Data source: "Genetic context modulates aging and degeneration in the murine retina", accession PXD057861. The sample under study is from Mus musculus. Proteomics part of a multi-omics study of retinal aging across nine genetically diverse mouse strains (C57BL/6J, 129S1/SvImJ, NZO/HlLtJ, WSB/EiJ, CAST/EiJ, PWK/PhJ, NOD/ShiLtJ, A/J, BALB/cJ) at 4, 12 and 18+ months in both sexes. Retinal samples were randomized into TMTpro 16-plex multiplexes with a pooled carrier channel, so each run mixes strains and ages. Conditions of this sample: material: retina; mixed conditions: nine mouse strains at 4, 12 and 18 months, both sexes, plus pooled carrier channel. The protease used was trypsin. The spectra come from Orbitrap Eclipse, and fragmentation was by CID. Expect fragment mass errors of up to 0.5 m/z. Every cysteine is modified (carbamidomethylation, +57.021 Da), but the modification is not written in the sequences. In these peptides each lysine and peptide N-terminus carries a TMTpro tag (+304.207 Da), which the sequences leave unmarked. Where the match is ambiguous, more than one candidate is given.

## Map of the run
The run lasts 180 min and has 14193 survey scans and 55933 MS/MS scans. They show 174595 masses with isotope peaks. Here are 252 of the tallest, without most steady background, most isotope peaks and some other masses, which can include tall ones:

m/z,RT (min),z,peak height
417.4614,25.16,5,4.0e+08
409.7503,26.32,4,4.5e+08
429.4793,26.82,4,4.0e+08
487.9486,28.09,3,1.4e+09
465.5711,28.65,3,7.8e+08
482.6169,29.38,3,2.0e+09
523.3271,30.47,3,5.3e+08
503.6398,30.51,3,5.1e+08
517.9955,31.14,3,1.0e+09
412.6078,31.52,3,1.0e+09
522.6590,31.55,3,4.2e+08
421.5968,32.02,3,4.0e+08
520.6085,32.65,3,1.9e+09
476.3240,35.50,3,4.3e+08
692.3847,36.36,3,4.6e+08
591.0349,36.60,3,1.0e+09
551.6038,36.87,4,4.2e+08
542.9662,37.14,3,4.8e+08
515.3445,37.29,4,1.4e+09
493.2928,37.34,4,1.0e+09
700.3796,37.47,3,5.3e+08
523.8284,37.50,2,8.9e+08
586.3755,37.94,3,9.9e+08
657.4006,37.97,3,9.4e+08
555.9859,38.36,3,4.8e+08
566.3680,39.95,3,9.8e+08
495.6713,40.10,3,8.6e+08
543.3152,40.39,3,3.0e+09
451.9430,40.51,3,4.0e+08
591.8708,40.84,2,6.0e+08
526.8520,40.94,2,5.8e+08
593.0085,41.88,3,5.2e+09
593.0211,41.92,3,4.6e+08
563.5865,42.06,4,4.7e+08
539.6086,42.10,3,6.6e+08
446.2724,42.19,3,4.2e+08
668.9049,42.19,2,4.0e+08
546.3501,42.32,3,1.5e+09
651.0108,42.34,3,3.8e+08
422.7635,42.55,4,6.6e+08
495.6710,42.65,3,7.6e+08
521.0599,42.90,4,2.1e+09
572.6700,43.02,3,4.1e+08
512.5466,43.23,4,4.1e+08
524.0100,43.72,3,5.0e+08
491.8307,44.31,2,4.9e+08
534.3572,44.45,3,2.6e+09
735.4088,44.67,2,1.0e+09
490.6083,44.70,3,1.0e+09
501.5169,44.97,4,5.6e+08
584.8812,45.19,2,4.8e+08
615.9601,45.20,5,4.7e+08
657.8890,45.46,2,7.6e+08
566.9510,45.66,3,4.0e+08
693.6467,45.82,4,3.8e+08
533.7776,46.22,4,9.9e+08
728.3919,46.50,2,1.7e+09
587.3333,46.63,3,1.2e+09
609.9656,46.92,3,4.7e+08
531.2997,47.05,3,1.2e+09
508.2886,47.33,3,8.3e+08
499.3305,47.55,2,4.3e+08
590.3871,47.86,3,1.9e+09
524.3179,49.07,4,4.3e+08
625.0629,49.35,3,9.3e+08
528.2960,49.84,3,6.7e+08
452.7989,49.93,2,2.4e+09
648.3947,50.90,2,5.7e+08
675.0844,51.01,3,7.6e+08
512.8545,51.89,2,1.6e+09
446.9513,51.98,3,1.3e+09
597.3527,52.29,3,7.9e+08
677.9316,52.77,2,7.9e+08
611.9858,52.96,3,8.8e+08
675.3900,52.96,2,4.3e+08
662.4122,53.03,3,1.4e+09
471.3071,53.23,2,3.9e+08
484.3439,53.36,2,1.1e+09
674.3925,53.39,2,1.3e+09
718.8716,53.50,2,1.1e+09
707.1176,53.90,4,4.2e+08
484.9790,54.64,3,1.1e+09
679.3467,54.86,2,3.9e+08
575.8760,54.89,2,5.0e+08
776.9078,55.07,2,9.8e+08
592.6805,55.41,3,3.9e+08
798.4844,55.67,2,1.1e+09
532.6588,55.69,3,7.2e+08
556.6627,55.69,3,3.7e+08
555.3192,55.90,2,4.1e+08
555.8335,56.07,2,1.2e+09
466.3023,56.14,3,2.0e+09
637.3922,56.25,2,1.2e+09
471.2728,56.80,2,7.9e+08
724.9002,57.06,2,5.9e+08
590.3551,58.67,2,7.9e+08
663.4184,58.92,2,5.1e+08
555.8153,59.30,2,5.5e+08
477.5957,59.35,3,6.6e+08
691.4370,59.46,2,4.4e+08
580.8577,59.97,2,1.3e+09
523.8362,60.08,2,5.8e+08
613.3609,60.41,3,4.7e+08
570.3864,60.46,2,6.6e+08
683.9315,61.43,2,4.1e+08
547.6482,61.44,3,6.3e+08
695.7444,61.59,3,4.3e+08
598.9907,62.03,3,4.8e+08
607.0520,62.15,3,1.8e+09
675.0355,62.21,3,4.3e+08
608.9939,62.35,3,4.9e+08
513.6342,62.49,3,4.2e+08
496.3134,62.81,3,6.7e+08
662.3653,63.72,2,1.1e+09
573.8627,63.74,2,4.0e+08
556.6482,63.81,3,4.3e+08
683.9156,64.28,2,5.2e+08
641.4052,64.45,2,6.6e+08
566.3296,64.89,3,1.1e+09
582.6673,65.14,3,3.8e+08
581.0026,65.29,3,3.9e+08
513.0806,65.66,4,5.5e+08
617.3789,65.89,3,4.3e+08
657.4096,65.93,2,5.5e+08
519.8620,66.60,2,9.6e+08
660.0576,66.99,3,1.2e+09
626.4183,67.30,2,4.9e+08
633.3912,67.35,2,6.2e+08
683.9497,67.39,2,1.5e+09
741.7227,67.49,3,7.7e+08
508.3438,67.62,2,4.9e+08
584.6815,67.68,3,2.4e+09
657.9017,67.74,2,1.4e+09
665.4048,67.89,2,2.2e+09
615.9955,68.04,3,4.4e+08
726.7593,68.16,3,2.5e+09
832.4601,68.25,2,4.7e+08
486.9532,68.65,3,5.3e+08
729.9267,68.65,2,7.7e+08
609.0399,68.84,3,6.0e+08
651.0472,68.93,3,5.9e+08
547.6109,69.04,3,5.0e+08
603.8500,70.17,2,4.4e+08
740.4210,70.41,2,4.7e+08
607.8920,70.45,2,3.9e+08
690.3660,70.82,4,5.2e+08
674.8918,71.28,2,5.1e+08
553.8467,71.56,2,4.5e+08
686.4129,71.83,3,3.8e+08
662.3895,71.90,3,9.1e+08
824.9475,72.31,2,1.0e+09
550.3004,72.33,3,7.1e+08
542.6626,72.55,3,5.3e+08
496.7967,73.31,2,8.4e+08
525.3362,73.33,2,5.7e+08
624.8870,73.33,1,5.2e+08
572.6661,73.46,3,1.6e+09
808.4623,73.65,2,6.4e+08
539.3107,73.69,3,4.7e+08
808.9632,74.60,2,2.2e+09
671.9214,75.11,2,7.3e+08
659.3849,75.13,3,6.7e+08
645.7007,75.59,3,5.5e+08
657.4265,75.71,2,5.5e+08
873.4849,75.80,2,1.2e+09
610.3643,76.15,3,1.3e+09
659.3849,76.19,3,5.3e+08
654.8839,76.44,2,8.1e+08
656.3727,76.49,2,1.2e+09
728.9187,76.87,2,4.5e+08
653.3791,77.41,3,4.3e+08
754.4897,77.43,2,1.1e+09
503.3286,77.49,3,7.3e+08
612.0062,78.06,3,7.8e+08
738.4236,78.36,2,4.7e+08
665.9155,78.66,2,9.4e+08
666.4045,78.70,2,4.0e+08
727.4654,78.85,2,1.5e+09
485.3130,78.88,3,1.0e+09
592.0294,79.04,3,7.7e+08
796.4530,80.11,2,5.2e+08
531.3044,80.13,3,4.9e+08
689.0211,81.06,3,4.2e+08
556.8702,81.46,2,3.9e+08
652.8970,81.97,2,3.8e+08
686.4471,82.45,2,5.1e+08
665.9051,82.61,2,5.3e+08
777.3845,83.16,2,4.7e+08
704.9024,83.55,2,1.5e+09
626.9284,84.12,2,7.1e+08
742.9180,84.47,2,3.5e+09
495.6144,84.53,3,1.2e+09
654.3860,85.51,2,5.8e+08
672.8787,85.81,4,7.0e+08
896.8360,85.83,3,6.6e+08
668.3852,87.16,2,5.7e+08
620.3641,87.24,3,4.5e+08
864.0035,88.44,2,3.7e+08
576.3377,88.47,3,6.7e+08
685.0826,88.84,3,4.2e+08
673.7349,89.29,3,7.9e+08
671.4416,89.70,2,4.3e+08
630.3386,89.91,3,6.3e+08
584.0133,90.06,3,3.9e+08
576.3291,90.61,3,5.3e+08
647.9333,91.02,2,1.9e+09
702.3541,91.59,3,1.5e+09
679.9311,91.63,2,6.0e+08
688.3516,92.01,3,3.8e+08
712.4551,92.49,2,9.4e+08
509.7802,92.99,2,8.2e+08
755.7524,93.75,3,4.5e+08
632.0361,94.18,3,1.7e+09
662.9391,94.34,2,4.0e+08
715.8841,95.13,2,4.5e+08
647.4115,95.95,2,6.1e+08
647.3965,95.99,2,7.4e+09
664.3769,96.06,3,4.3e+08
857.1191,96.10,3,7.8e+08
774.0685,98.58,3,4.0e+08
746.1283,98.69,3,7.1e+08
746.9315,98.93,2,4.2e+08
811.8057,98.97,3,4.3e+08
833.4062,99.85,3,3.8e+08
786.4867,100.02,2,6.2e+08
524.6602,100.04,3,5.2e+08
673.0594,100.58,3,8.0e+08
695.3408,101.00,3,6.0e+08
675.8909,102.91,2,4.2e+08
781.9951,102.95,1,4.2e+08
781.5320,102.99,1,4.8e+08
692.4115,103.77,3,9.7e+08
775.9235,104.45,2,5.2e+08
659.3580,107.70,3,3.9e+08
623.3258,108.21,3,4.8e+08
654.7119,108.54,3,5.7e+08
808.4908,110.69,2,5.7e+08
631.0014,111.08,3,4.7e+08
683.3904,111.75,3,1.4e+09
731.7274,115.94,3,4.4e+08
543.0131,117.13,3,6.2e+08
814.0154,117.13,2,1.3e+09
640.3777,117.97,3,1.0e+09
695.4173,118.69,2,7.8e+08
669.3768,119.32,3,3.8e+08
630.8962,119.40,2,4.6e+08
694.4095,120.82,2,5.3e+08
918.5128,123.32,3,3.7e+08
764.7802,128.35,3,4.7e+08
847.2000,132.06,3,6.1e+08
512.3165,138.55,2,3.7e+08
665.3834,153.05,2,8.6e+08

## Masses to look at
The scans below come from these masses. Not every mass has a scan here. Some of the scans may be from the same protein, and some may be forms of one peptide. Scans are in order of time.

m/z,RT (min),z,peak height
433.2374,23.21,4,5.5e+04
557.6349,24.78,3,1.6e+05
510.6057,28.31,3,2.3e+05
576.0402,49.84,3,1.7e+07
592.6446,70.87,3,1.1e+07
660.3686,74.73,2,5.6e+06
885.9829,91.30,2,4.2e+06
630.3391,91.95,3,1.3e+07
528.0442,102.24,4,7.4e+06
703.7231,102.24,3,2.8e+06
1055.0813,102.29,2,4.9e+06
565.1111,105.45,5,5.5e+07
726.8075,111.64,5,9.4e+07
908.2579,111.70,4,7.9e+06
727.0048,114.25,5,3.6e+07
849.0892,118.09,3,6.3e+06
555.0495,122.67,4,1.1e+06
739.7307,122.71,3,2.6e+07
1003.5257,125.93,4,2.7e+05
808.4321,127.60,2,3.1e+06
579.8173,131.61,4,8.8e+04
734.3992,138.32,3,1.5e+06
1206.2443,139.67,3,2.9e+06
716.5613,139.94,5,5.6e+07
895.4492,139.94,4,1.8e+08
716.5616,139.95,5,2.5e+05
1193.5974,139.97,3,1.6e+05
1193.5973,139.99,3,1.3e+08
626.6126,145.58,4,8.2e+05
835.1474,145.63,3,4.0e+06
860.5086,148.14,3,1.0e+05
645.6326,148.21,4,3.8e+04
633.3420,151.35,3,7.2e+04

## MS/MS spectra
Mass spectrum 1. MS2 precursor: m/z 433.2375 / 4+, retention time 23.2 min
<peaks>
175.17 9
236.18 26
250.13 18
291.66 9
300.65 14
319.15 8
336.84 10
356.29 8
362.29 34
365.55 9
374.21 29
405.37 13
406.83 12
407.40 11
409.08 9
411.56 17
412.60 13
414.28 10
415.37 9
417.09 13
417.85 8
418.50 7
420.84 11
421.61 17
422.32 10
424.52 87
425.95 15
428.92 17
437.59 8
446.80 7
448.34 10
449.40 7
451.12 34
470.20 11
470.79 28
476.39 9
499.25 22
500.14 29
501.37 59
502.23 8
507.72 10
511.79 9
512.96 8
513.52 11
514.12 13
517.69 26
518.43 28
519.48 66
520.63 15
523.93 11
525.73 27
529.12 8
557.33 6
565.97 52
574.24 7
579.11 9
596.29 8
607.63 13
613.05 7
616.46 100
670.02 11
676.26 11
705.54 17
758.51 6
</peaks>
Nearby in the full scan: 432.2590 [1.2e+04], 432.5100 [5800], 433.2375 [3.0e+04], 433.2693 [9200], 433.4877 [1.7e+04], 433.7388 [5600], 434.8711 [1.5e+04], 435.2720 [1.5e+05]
Ions assigned: 175.17 y(1), 374.21 y(3), 574.24 y(5), 758.51 y(7), 501.37 y(9) 2+, 565.97 y(10) 2+, 616.46 y(11) 2+, 362.29 b(1), 499.25 b(2), 250.13 b(2) 2+, 300.65 b(3) 2+, 579.11 b(8) 2+, 519.48 b(12) 3+, 428.92 prec-H2O 4+
Top hit: GHTESRPSSLAQR
Match probability: 0.99
Protein: 182 kDa tankyrase-1-binding protein (Tnks1bp1, P58871)

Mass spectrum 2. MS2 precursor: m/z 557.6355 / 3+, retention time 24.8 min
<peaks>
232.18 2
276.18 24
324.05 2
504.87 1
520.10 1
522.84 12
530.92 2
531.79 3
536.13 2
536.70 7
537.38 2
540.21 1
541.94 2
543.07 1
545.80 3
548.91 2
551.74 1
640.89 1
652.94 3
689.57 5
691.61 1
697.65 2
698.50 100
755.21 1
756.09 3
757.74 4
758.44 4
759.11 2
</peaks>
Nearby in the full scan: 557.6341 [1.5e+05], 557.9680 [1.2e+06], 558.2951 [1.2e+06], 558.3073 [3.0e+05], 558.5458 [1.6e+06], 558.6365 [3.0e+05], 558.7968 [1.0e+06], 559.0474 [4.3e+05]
Ions assigned: 276.18 y(2), 698.50 b(11) 2+, 689.57 b(11)-H2O 2+
Top hit: GREPGAHSALDTR
Match probability: 0.90
Protein: Secretogranin-1 (Chgb, P16014)

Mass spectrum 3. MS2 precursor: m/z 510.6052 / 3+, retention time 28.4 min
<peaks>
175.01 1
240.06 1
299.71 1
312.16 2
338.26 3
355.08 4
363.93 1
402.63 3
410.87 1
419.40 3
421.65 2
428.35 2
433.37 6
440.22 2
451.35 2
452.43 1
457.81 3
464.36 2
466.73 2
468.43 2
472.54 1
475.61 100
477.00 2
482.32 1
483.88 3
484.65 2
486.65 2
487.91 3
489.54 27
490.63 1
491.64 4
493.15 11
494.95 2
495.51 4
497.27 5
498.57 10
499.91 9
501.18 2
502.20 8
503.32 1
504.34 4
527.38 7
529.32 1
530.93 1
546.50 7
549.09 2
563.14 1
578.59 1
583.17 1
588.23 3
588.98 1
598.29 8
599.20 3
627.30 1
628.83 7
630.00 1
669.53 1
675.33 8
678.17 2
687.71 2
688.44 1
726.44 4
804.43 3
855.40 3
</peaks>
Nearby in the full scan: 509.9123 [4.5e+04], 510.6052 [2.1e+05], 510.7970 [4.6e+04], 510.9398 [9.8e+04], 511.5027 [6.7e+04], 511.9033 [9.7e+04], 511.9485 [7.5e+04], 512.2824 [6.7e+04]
Ions assigned: 527.38 y(4), 598.29 y(5), 726.44 y(6), 855.40 y(7), 493.15 y(8) 2+, 433.37 b(1), 546.50 b(2), 675.33 b(3), 804.43 b(4), 599.20 y(5) isotope
Top hit: QLEEQASQHR
Match probability: 0.99
Protein: CAP-Gly domain-containing linker protein 2 (Clip2, Q9Z0H8)

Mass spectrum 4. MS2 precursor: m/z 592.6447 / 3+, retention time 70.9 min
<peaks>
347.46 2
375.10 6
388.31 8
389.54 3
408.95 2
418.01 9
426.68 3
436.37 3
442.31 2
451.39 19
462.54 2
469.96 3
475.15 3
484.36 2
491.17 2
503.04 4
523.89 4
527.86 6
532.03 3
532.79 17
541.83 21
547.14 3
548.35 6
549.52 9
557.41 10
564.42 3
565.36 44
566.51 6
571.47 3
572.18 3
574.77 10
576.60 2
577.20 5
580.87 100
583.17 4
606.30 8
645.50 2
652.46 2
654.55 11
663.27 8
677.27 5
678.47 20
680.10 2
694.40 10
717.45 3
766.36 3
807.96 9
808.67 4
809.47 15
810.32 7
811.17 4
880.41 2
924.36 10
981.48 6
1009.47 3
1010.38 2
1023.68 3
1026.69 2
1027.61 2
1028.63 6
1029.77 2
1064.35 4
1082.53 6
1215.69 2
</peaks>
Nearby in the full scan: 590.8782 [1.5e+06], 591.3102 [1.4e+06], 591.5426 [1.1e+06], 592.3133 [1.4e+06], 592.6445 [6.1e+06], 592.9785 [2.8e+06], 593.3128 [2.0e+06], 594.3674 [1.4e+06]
Ions assigned: 451.39 y(1), 565.36 y(2), 694.40 y(3), 484.36 y(6) 2+, 436.37 b(1), 678.47 b(3), 809.47 b(4), 924.36 b(5), 981.48 b(6), 1082.53 b(7), 541.83 b(7) 2+, 606.30 b(8) 2+, 663.27 b(9) 2+, 548.35 y(2)-NH3, 532.79 b(7)-H2O 2+, 654.55 b(9)-H2O 2+, 549.52 b(2) or y(7) 2+, 566.51 y(2) isotope, 810.32 b(4) isotope
Top hit: MIEMDGTENK
Match probability: 0.99
Protein: Alpha-enolase (Eno1, P17182)

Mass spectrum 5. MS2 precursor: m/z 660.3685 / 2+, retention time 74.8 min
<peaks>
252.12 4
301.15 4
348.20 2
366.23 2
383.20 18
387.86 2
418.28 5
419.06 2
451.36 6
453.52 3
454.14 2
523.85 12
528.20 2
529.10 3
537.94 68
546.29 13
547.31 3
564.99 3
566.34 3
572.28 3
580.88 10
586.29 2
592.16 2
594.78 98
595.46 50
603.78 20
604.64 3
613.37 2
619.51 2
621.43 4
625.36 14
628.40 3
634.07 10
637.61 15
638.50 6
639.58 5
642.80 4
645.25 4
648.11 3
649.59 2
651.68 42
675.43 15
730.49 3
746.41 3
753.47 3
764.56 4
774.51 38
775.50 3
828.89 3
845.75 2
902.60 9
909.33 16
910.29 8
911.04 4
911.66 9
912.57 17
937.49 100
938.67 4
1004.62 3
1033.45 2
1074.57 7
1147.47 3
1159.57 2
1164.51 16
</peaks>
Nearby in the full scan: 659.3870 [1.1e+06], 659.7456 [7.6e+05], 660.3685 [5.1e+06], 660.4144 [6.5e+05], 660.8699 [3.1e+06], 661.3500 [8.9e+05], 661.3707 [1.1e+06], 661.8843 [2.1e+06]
Ions assigned: 383.20 y(3), 902.60 y(8), 418.28 b(1), 675.43 b(4), 937.49 b(6), 1074.57 b(7), 537.94 b(7) 2+, 594.78 b(8) 2+, 366.23 y(3)-NH3, 528.20 y(4)-H2O, 628.40 y(5)-NH3, 546.29 y(4) or b(3), 774.51 b(5) or y(6), 651.68 prec-H2O 2+, 938.67 b(6) isotope
Top hit: IGAEVYHNL
Match probability: 0.99
Protein: Alpha-enolase (Eno1, P17182)

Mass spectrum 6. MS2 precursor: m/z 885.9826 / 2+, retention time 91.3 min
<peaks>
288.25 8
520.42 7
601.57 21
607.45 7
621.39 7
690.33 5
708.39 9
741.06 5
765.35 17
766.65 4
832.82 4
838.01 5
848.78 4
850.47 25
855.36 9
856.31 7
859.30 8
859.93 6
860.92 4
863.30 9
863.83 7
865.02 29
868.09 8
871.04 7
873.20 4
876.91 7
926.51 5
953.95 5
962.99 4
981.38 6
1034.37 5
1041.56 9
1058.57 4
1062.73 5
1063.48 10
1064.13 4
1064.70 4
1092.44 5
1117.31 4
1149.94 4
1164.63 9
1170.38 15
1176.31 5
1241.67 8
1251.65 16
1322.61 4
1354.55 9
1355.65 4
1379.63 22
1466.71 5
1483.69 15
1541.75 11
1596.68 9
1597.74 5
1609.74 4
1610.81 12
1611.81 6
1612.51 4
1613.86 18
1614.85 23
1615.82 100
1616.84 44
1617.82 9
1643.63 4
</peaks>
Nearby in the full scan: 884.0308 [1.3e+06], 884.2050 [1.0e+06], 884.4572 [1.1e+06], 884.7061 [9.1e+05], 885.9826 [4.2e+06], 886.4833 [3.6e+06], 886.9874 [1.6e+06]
Ions assigned: 288.25 y(2), 601.57 y(5), 1063.48 y(9), 1164.63 y(10), 1251.65 y(11), 1322.61 y(12), 1379.63 y(13), 520.42 b(3), 607.45 b(4), 708.39 b(5), 765.35 b(6), 1041.56 b(8), 1170.38 b(9), 1241.67 b(10), 1354.55 b(11), 1483.69 b(12), 1596.68 b(13), 850.47 a(7), 876.91 prec-H2O 2+, 1355.65 b(11) isotope, 1597.74 b(13) isotope
Top hit: SGASTGIYEALELR
Match probability: 0.99
Protein: Alpha-enolase (Eno1, P17182) (or a close relative)

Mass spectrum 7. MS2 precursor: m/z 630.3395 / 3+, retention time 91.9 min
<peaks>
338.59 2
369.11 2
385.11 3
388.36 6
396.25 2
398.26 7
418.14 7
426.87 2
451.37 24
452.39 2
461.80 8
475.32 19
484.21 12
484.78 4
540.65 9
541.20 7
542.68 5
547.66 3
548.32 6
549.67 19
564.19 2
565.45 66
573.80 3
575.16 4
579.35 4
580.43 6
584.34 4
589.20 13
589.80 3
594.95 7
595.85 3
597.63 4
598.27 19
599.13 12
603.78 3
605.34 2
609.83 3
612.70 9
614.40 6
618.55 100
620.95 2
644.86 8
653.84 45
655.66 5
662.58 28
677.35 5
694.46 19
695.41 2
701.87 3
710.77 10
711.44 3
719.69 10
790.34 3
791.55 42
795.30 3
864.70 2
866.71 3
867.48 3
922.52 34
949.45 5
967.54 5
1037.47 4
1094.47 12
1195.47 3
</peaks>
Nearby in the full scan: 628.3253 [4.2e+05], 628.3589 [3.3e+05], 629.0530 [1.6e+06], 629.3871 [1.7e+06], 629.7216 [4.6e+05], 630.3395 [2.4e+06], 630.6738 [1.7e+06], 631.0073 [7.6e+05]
Compared with scan 4, this peptide measures about 113.08 Da heavier. Recurring here: that scan's y(1), y(2), y(3) and y(6) 2+. Shifted by that mass, divided by the ion's charge: that scan's b(3) to 791.55 (b(4) here), b(4) to 922.52 (b(5) here), b(6) to 1094.47 (b(7) here), b(7) 2+ to 598.27 (b(8) 2+ here), b(9) 2+ to 719.69 (b(10) 2+ here).
Ions assigned: 451.37 y(1), 565.45 y(2), 694.46 y(3), 398.26 y(4) 2+, 426.87 y(5) 2+, 967.54 y(6), 484.21 y(6) 2+, 549.67 y(7) 2+, 614.40 y(8) 2+, 662.58 b(3), 791.55 b(4), 922.52 b(5), 461.80 b(5) 2+, 1094.47 b(7), 598.27 b(8) 2+, 719.69 b(10) 2+, 475.32 y(6)-H2O 2+, 653.84 b(9)-H2O 2+, 452.39 y(1) isotope, 695.41 y(3) isotope
Top hit: LMIEMDGTENK
Match probability: 0.99
Protein: Alpha-enolase (Eno1, P17182)

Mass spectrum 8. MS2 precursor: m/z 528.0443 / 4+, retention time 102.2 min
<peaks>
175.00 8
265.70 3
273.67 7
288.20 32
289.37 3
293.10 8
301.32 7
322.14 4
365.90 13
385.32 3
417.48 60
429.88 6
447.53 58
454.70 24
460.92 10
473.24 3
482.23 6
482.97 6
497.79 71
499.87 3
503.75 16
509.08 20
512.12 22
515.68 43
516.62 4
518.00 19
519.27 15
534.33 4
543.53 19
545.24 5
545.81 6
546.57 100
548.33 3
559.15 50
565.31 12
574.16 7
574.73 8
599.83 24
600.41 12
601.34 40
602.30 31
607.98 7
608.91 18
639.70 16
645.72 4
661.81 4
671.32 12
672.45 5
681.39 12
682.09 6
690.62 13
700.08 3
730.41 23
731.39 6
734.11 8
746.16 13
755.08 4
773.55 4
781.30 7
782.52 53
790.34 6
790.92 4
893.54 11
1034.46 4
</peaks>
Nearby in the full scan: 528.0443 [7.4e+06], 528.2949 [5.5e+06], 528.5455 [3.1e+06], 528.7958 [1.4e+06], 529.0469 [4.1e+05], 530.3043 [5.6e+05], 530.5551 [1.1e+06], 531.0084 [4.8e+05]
Ions assigned: 175.00 y(1), 288.20 y(2), 265.70 y(4) 2+, 601.34 y(5), 301.32 y(5) 2+, 893.54 y(7), 447.53 y(7) 2+, 503.75 y(8) 2+, 661.81 y(12) 2+, 734.11 y(14) 2+, 782.52 y(15) 2+, 608.91 b(11) 2+, 755.08 b(13) 2+, 790.34 b(14) 2+, 543.53 b(10)-H2O 2+, 599.83 b(11)-H2O 2+, 746.16 b(13)-H2O 2+, 365.90 y(6) 2+ or b(5) 2+, 681.39 b(12)-H2O 2+ or y(13)-H2O 2+, 690.62 b(12) 2+ or y(13) 2+, 730.41 y(6) or b(5)
Top hit: AAVPSGASTGIYEALELR
Match probability: 0.99
Protein: Alpha-enolase (Eno1, P17182) (or a close relative)

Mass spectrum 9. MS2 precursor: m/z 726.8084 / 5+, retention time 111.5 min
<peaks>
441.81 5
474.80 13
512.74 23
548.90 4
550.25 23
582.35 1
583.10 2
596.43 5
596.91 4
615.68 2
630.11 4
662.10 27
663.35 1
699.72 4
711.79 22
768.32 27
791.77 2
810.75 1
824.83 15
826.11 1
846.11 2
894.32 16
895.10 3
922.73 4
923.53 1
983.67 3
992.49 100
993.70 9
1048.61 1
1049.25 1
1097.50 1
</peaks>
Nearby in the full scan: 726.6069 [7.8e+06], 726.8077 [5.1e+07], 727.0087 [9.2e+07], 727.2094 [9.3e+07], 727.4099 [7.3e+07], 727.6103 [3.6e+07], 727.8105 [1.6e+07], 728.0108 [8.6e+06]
Ions assigned: 630.11 y(10) 2+, 894.32 y(15) 2+, 596.43 y(15) 3+, 992.49 y(17) 2+, 699.72 y(18) 3+, 548.90 b(8) 2+, 711.79 b(11) 2+, 768.32 b(12) 2+, 824.83 b(13) 2+, 922.73 b(15) 2+, 662.10 b(10) 2+ or y(17) 3+
Top hit: HIADLAGNPEVILPVPAFNVINGGSHAGNK
Match probability: 0.90
Protein: Alpha-enolase (Eno1, P17182)

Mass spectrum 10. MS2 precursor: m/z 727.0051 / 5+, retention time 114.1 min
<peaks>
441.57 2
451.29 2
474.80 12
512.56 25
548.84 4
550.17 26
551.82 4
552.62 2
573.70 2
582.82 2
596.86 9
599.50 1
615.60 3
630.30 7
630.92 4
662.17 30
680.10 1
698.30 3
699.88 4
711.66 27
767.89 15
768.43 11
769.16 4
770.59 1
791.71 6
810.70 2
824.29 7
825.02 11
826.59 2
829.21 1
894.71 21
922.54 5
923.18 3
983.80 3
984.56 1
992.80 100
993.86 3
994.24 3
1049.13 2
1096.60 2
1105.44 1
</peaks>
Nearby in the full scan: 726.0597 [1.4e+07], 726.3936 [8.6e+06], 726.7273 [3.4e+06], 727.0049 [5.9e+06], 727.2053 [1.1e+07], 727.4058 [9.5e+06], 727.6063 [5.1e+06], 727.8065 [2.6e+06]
Relative to scan 9, this peptide measures about 0.98 Da heavier. Shared peaks include that scan's b(11) 2+, b(12) 2+, b(15) 2+, y(10) 2+, y(15) 2+, y(15) 3+, y(17) 2+ and y(18) 3+.
Ions assigned: 573.70 y(9) 2+, 630.30 y(10) 2+, 894.71 y(15) 2+, 596.86 y(15) 3+, 992.80 y(17) 2+, 699.88 y(18) 3+, 548.84 b(8) 2+, 711.66 b(11) 2+, 767.89 b(12) 2+, 922.54 b(15) 2+, 662.17 b(10) 2+ or y(17) 3+
Top hit: HIADLAGNPEVILPVPAFNVIN(deam)GGSHAGNK
Match probability: 0.65
Alternatives: HIADLAGNPEVILPVPAFNVINGGSHAGN(deam)K (prob. 0.20); another sequence or form (prob. 0.15)
The doubt is over which residue is modified.
Protein: Alpha-enolase (Eno1, P17182)

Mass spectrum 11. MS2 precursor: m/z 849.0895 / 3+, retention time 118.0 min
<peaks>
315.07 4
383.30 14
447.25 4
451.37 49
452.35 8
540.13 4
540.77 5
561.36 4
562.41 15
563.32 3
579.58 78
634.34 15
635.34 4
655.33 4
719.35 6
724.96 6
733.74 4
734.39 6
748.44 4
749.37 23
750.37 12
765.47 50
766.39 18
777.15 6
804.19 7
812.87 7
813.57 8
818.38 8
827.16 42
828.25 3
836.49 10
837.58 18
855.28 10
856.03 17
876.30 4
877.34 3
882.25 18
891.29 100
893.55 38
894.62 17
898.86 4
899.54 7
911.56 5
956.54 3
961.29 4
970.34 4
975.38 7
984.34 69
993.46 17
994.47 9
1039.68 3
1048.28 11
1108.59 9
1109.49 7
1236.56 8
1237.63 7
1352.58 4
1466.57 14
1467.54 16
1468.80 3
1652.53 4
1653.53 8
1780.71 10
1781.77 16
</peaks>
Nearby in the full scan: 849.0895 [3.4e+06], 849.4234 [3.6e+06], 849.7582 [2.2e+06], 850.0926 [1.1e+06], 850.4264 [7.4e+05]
Ions assigned: 451.37 y(1), 579.58 y(2), 765.47 y(3), 383.30 y(3) 2+, 836.49 y(4), 893.55 y(5), 447.25 y(5) 2+, 655.33 y(8) 2+, 719.35 y(9) 2+, 777.15 y(10) 2+, 898.86 y(12) 2+, 956.54 y(13) 2+, 634.34 b(3), 749.37 b(4), 993.46 b(6), 1108.59 b(7), 1236.56 b(8), 1466.57 b(10), 733.74 b(10) 2+, 1652.53 b(11), 827.16 b(11) 2+, 855.28 b(12) 2+, 1780.71 b(13), 891.29 b(13) 2+, 984.34 b(14) 2+, 1048.28 b(15) 2+, 561.36 y(2)-H2O, 562.41 y(2)-NH3, 748.44 y(3)-NH3, 724.96 b(10)-H2O 2+, 452.35 y(1) isotope, 563.32 y(2)-NH3 isotope, 635.34 b(3) isotope, 750.37 b(4) isotope, 766.39 y(3) isotope, 894.62 y(5) isotope, 994.47 b(6) isotope, 1109.49 b(7) isotope, 1237.63 b(8) isotope, 1467.54 b(10) isotope
Top hit: SIEDPFDQDDWGAWQK
Match probability: 0.99
Protein: Alpha-enolase (Eno1, P17182)

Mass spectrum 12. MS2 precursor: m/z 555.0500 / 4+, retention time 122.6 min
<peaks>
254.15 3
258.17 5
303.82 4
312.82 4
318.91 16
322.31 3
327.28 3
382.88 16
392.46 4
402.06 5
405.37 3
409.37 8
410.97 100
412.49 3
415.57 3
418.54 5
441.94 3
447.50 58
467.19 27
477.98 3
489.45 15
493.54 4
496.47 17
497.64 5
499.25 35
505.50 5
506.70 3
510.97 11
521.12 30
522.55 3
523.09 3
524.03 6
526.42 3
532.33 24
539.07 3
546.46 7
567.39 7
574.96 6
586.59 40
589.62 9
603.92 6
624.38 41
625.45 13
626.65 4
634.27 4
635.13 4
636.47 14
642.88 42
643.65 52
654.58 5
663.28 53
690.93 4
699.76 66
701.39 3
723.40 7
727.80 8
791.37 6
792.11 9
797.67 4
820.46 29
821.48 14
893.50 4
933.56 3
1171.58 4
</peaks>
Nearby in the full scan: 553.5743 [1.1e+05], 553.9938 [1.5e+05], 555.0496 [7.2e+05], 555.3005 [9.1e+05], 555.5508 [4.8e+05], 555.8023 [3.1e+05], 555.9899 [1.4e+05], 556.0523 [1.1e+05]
Ions assigned: 322.31 y(2), 409.37 y(3), 496.47 y(4), 567.39 y(5), 624.38 y(6), 312.82 y(6) 2+, 723.40 y(7), 820.46 y(8), 410.97 y(8) 2+, 933.56 y(9), 467.19 y(9) 2+, 524.03 y(10) 2+, 589.62 y(11) 2+, 663.28 y(12) 2+, 418.54 b(1), 489.45 b(2), 636.47 b(3), 318.91 b(3) 2+, 382.88 b(4) 2+, 893.50 b(5), 447.50 b(5) 2+, 1171.58 b(7), 586.59 b(7) 2+, 642.88 b(8) 2+, 699.76 b(9) 2+, 797.67 b(11) 2+, 497.64 y(4) isotope, 625.45 y(6) isotope, 821.48 y(8) isotope
Top hit: LAM(ox)QEFMILPVGASSFR
Match probability: 0.99
Protein: Alpha-enolase (Eno1, P17182)

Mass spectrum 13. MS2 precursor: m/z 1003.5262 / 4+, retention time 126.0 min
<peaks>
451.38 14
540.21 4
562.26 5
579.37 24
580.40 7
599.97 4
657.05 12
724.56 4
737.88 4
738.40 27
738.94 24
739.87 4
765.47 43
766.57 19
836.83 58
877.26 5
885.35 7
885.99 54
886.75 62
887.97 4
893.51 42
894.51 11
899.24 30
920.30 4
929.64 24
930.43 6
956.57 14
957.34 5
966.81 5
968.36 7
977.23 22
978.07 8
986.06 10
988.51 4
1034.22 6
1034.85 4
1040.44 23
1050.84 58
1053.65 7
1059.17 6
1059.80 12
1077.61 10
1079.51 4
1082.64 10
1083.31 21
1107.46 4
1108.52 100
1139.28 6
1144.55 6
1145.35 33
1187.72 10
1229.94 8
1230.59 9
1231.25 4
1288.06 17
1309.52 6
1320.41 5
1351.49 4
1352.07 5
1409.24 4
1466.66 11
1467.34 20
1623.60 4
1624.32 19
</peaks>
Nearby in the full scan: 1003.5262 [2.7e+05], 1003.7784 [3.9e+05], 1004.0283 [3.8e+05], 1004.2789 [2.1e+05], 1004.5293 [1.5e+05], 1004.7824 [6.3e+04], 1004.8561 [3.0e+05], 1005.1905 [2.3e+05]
Relative to scan 11, the neutral mass is about 1465.83 Da heavier. The peaks in common include scan 11's y(1), y(2), y(3), y(5), y(12) 2+ and y(13) 2+. Moved by the same mass, divided by the ion's charge: scan 11's b(10) 2+ to 1466.66 (b(20) 2+ here).
Ions assigned: 451.38 y(1), 579.37 y(2), 765.47 y(3), 893.51 y(5), 1079.51 y(6), 1309.52 y(8), 899.24 y(12) 2+, 956.57 y(13) 2+, 1077.61 y(15) 2+, 599.97 b(5) 2+, 657.05 b(6) 2+, 738.40 b(7) 2+, 836.83 b(9) 2+, 885.99 b(10) 2+, 929.64 b(11) 2+, 986.06 b(12) 2+, 1050.84 b(13) 2+, 1108.52 b(14) 2+, 1230.59 b(16) 2+, 1288.06 b(17) 2+, 1409.24 b(19) 2+, 1466.66 b(20) 2+, 1053.65 b(4)-NH3, 977.23 b(12)-H2O 2+, 580.40 y(2) isotope, 766.57 y(3) isotope, 894.51 y(5) isotope
Top hit: KSFVQNYPVVSIEDPFDQDDWGAWQK
Match probability: 0.99
Protein: Alpha-enolase (Eno1, P17182)

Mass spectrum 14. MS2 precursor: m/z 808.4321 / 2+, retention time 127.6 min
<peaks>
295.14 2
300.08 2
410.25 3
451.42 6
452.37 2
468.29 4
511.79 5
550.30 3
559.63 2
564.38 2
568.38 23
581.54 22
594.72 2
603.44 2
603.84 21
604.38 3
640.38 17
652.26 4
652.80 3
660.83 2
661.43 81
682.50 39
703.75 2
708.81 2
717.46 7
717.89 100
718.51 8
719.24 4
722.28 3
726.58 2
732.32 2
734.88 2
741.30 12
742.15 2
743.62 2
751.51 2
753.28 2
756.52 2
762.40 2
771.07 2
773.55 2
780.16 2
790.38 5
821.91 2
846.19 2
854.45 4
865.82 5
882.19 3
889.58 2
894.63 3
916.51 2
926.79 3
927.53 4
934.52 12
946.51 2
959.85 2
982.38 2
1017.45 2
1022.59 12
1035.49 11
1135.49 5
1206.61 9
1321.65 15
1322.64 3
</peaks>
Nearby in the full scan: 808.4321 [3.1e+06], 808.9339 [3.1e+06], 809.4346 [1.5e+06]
Ions assigned: 295.14 y(2), 410.25 y(3), 722.28 y(6), 934.52 y(8), 1035.49 y(9), 468.29 b(1), 581.54 b(2), 682.50 b(3), 894.63 b(5), 1022.59 b(6), 1135.49 b(7), 1206.61 b(8), 1321.65 b(9), 916.51 y(8)-H2O, 751.51 a(4), 1322.64 b(9) isotope
Top hit: YITPDQLADLY
Match probability: 0.99
Protein: Alpha-enolase (Eno1, P17182)

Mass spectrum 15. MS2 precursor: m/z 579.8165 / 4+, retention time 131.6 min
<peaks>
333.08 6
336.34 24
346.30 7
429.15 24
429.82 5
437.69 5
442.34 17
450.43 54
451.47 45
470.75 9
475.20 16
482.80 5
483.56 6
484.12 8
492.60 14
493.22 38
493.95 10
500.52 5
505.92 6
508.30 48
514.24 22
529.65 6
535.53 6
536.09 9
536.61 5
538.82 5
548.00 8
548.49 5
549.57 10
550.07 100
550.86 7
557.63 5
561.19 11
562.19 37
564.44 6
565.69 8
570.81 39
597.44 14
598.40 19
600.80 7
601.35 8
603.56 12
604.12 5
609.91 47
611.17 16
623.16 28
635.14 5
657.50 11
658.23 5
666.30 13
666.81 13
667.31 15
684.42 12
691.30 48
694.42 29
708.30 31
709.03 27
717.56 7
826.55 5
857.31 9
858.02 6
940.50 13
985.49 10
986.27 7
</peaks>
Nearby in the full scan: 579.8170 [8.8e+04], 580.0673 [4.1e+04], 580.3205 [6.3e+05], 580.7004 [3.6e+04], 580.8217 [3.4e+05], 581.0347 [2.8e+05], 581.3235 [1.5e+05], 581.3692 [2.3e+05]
Ions assigned: 508.30 y(2), 336.34 y(3) 2+, 442.34 y(5) 2+, 609.91 y(8) 2+, 694.42 b(3), 857.31 b(4), 985.49 b(5), 550.07 b(6) 2+, 667.31 b(8) 2+, 717.56 b(9) 2+, 708.30 b(9)-H2O 2+, 666.30 y(9) 2+ or a(3)
Top hit: FELYQLFSTPDYGK
Match probability: 0.99
Protein: E3 ubiquitin-protein ligase UBR2 (Ubr2, Q6WKZ8)

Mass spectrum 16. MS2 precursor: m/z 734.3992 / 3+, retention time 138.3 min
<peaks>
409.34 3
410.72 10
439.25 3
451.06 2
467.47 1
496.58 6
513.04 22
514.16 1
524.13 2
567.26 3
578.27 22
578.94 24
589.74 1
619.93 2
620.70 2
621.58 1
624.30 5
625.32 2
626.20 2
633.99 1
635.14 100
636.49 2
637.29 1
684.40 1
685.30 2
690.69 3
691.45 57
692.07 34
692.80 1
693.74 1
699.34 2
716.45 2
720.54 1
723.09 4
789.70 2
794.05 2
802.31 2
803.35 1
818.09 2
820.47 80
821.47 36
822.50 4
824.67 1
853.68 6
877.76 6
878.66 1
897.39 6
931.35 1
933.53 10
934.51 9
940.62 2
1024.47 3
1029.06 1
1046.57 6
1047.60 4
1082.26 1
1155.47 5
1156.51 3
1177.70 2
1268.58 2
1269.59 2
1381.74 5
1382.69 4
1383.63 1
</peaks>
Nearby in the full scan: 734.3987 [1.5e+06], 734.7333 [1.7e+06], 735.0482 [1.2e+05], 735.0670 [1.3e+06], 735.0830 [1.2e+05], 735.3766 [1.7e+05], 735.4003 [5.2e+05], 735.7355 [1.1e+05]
Against scan 12, this peptide measures about 16.00 Da lighter. Recurring here: that scan's y(3), y(5), y(6), y(8), y(8) 2+ and y(9). Moved by the same mass, divided by the ion's charge: that scan's b(7) to 1155.47, b(7) 2+ to 578.27, b(8) 2+ to 635.14, b(9) 2+ to 691.45, b(11) 2+ to 789.70.
Ions assigned: 409.34 y(3), 567.26 y(5), 624.30 y(6), 820.47 y(8), 410.72 y(8) 2+, 933.53 y(9), 1046.57 y(10), 1177.70 y(11), 1024.47 b(6), 513.04 b(6) 2+, 1155.47 b(7), 578.27 b(7) 2+, 635.14 b(8) 2+, 1381.74 b(9), 691.45 b(9) 2+, 789.70 b(11) 2+, 818.09 b(12) 2+, 853.68 b(13) 2+, 625.32 y(6) isotope, 821.47 y(8) isotope, 1047.60 y(10) isotope, 1156.51 b(7) isotope, 1382.69 b(9) isotope
Top hit: LAMQEFMILPVGASSFR
Match probability: 0.99
Protein: Alpha-enolase (Eno1, P17182)

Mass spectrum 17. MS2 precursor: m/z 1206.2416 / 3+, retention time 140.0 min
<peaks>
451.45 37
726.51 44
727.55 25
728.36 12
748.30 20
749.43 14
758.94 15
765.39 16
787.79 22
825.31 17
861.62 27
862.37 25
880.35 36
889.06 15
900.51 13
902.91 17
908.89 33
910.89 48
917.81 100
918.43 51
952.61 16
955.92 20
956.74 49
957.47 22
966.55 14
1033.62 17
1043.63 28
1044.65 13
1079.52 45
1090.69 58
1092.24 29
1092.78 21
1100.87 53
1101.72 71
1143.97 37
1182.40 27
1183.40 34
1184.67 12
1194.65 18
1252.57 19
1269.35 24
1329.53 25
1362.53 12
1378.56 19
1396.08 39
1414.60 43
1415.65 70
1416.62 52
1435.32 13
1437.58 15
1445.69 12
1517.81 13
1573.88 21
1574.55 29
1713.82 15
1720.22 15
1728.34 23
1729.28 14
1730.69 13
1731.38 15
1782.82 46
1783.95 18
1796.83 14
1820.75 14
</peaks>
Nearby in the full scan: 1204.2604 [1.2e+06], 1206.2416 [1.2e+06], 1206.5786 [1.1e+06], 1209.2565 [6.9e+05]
Ions assigned: none made
Top hit: unknown

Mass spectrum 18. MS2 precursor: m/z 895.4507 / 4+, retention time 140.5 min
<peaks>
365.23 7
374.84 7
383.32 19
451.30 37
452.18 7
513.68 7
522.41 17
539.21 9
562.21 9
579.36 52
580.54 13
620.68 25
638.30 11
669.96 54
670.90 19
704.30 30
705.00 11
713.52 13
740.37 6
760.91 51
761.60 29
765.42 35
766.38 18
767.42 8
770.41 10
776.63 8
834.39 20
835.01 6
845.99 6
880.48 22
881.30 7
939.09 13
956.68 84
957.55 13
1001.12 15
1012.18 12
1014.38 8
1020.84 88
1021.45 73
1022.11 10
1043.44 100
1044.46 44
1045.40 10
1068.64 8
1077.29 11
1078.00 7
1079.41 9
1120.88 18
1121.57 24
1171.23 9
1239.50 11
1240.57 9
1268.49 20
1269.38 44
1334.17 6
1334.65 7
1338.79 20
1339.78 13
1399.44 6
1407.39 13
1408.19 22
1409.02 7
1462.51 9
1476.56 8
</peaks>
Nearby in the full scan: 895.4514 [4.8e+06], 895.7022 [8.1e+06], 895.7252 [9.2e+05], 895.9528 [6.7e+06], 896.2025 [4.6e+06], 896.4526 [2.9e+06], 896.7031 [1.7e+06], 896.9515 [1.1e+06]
Compared with scan 13, this peptide measures about 432.30 Da lighter. Shared peaks include that scan's y(1), y(2), y(3), y(13) 2+ and y(15) 2+. Shifted by that mass, divided by the ion's charge: that scan's b(10) 2+ to 669.96 (b(9) 2+ here), b(11) 2+ to 713.52 (b(10) 2+ here), b(13) 2+ to 834.39 (b(12) 2+ here).
Ions assigned: 451.30 y(1), 579.36 y(2), 765.42 y(3), 383.32 y(3) 2+, 956.68 y(13) 2+, 1020.84 y(14) 2+, 1077.29 y(15) 2+, 1120.88 y(16) 2+, 1268.49 y(19) 2+, 1407.39 y(21) 2+, 539.21 b(2), 638.30 b(3), 880.48 b(5), 1043.44 b(6), 1338.79 b(9), 669.96 b(9) 2+, 713.52 b(10) 2+, 834.39 b(12) 2+, 1012.18 y(14)-H2O 2+, 1068.64 y(15)-H2O 2+, 1334.65 b(20)-H2O 2+, 452.18 y(1) isotope, 580.54 y(2) isotope, 881.30 b(5) isotope, 1044.46 b(6) isotope, 1339.78 b(9) isotope
Top hit: SFVQNYPVVSIEDPFDQDDWGAWQK
Match probability: 0.99
Protein: Alpha-enolase (Eno1, P17182)

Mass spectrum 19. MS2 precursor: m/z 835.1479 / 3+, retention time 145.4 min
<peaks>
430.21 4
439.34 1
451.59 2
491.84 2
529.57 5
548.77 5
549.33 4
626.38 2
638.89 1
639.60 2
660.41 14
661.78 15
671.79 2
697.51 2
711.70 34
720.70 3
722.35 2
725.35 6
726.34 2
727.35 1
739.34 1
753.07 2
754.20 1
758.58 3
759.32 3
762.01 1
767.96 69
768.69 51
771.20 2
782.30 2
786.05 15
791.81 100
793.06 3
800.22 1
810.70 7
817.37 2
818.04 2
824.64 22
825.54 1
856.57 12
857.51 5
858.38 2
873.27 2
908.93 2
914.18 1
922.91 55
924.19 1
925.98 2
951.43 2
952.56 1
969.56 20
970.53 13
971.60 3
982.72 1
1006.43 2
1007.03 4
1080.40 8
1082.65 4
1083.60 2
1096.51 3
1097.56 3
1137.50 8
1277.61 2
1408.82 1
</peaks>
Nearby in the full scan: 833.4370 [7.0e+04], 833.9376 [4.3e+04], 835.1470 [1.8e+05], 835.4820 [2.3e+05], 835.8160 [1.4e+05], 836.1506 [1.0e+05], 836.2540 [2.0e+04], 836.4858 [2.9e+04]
Against scan 9, the neutral mass is about 1126.58 Da lighter. Shared peaks include scan 9's b(8) 2+, b(11) 2+, b(12) 2+, b(13) 2+ and b(15) 2+.
Ions assigned: 660.41 y(6), 856.57 y(8), 969.56 y(9), 1082.65 y(10), 1096.51 b(8), 548.77 b(8) 2+, 661.78 b(10) 2+, 711.70 b(11) 2+, 767.96 b(12) 2+, 824.64 b(13) 2+, 922.91 b(15) 2+, 1080.40 b(18) 2+, 1137.50 b(19) 2+, 857.51 y(8) isotope, 970.53 y(9) isotope, 1083.60 y(10) isotope
Top hit: HIADLAGNPEVILPVPAFNVI
Match probability: 0.99
Protein: Alpha-enolase (Eno1, P17182)

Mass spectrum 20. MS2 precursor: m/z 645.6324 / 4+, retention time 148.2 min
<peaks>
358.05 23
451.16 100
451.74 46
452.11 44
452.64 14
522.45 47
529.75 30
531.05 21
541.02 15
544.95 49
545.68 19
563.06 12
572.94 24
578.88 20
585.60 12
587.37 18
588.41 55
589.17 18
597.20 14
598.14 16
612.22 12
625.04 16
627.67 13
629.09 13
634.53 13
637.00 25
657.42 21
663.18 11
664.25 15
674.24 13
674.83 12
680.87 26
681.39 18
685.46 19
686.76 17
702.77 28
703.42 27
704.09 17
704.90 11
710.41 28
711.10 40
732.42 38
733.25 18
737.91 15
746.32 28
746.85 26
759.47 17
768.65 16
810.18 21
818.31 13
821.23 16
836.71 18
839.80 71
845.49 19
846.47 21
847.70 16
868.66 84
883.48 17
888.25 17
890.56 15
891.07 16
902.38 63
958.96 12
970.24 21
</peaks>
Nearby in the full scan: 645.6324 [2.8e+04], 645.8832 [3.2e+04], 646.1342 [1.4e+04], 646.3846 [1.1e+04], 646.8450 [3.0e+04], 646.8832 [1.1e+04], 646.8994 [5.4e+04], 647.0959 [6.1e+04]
Ions assigned: 451.16 y(1), 522.45 y(2), 664.25 y(4), 890.56 y(6), 746.32 y(13) 2+, 839.80 y(14) 2+, 732.42 b(4), 674.24 b(10) 2+, 810.18 b(13) 2+, 588.41 y(9) 2+ or b(8) 2+, 702.77 b(11) 2+ or y(12) 2+, 759.47 b(12) 2+ or y(5)-H2O, 845.49 b(5) or b(14) 2+, 902.38 b(6) or b(15) 2+, 733.25 b(4) isotope
Top hit: QVSLLGWSDGGITALIAAAK
Match probability: 0.99
Protein: Serine hydrolase BPHL (Bphl, Q8R164)

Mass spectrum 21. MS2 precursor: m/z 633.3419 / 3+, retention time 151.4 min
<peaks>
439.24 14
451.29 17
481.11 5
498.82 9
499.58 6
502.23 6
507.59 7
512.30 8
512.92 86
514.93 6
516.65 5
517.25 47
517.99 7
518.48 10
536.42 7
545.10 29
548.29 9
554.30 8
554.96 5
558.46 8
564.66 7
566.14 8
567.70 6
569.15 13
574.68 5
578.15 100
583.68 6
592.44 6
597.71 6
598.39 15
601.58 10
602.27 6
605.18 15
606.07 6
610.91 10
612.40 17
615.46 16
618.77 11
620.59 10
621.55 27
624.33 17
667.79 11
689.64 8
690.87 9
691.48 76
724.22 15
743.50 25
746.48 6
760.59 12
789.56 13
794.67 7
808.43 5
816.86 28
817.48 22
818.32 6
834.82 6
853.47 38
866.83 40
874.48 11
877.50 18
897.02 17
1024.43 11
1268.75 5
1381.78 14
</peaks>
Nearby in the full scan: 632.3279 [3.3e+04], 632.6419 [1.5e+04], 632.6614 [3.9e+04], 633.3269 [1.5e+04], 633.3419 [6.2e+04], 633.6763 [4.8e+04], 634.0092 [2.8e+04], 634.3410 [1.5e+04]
Compared with scan 16, this peptide measures about 303.17 Da lighter. The peaks in common include that scan's b(6), b(6) 2+, b(7) 2+, b(9), b(9) 2+, b(11) 2+ and b(13) 2+. Moved by the same mass: scan 16's y(8) to 517.25 (y(6) here), y(10) to 743.50 (y(8) here), y(11) to 874.48 (y(9) here).
Ions assigned: 517.25 y(6), 743.50 y(8), 874.48 y(9), 620.59 b(3), 877.50 b(5), 1024.43 b(6), 512.92 b(6) 2+, 578.15 b(7) 2+, 1268.75 b(8), 1381.78 b(9), 691.48 b(9) 2+, 789.56 b(11) 2+, 853.47 b(13) 2+, 897.02 b(14) 2+, 612.40 y(7)-H2O, 592.44 a(3)
Top hit: LAMQEFMILPVGASS
Match probability: 0.90
Protein: Alpha-enolase (Eno1, P17182) (or a close relative)

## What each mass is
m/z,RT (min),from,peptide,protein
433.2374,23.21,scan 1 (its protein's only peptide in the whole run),GHTESRPSSLAQR,Tnks1bp1 (rests on one peptide)
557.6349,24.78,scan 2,GREPGAHSALDTR,Chgb
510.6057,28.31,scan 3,QLEEQASQHR,Clip2
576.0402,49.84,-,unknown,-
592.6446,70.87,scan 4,MIEMDGTENK,Eno1
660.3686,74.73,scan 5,IGAEVYHNL,Eno1
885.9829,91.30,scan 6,SGASTGIYEALELR,Eno1 (or a close relative)
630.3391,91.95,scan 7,LMIEMDGTENK,Eno1
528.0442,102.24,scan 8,AAVPSGASTGIYEALELR,Eno1 (or a close relative)
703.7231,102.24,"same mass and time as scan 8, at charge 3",AAVPSGASTGIYEALELR,Eno1 (or a close relative)
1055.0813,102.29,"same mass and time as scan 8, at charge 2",AAVPSGASTGIYEALELR,Eno1 (or a close relative)
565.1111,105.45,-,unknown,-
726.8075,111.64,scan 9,HIADLAGNPEVILPVPAFNVINGGSHAGNK,Eno1
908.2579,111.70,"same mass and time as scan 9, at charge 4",HIADLAGNPEVILPVPAFNVINGGSHAGNK,Eno1
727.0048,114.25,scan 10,HIADLAGNPEVILPVPAFNVIN(deam)GGSHAGNK (site uncertain),Eno1
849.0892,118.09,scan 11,SIEDPFDQDDWGAWQK,Eno1
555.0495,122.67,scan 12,LAM(ox)QEFMILPVGASSFR,Eno1
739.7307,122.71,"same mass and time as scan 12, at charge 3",LAM(ox)QEFMILPVGASSFR,Eno1
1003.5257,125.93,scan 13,KSFVQNYPVVSIEDPFDQDDWGAWQK,Eno1
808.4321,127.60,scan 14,YITPDQLADLY,Eno1
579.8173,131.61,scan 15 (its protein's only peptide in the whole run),FELYQLFSTPDYGK,Ubr2 (rests on one peptide)
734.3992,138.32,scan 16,LAMQEFMILPVGASSFR,Eno1
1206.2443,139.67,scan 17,unknown,-
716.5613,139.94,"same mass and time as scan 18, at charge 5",SFVQNYPVVSIEDPFDQDDWGAWQK,Eno1
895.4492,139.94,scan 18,SFVQNYPVVSIEDPFDQDDWGAWQK,Eno1
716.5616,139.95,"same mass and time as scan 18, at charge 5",SFVQNYPVVSIEDPFDQDDWGAWQK,Eno1
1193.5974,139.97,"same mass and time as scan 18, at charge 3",SFVQNYPVVSIEDPFDQDDWGAWQK,Eno1
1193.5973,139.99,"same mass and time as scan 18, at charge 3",SFVQNYPVVSIEDPFDQDDWGAWQK,Eno1
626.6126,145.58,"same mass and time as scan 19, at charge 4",HIADLAGNPEVILPVPAFNVI,Eno1
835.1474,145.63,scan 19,HIADLAGNPEVILPVPAFNVI,Eno1
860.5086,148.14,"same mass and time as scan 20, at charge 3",QVSLLGWSDGGITALIAAAK,Bphl
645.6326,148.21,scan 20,QVSLLGWSDGGITALIAAAK,Bphl
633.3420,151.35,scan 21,LAMQEFMILPVGASS,Eno1 (or a close relative)

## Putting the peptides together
- Scans 4, 5, 6, 7, 8, 9, 10, 11, 12, 13, 14, 16, 18, 19 and 21: 13 peptides of Alpha-enolase (Eno1, P17182). These scans cover residues 33-50, 93-103, 133-179, 184-192 and 270-306 of its 434 residues. 3 of the peptides could also come from a close relative.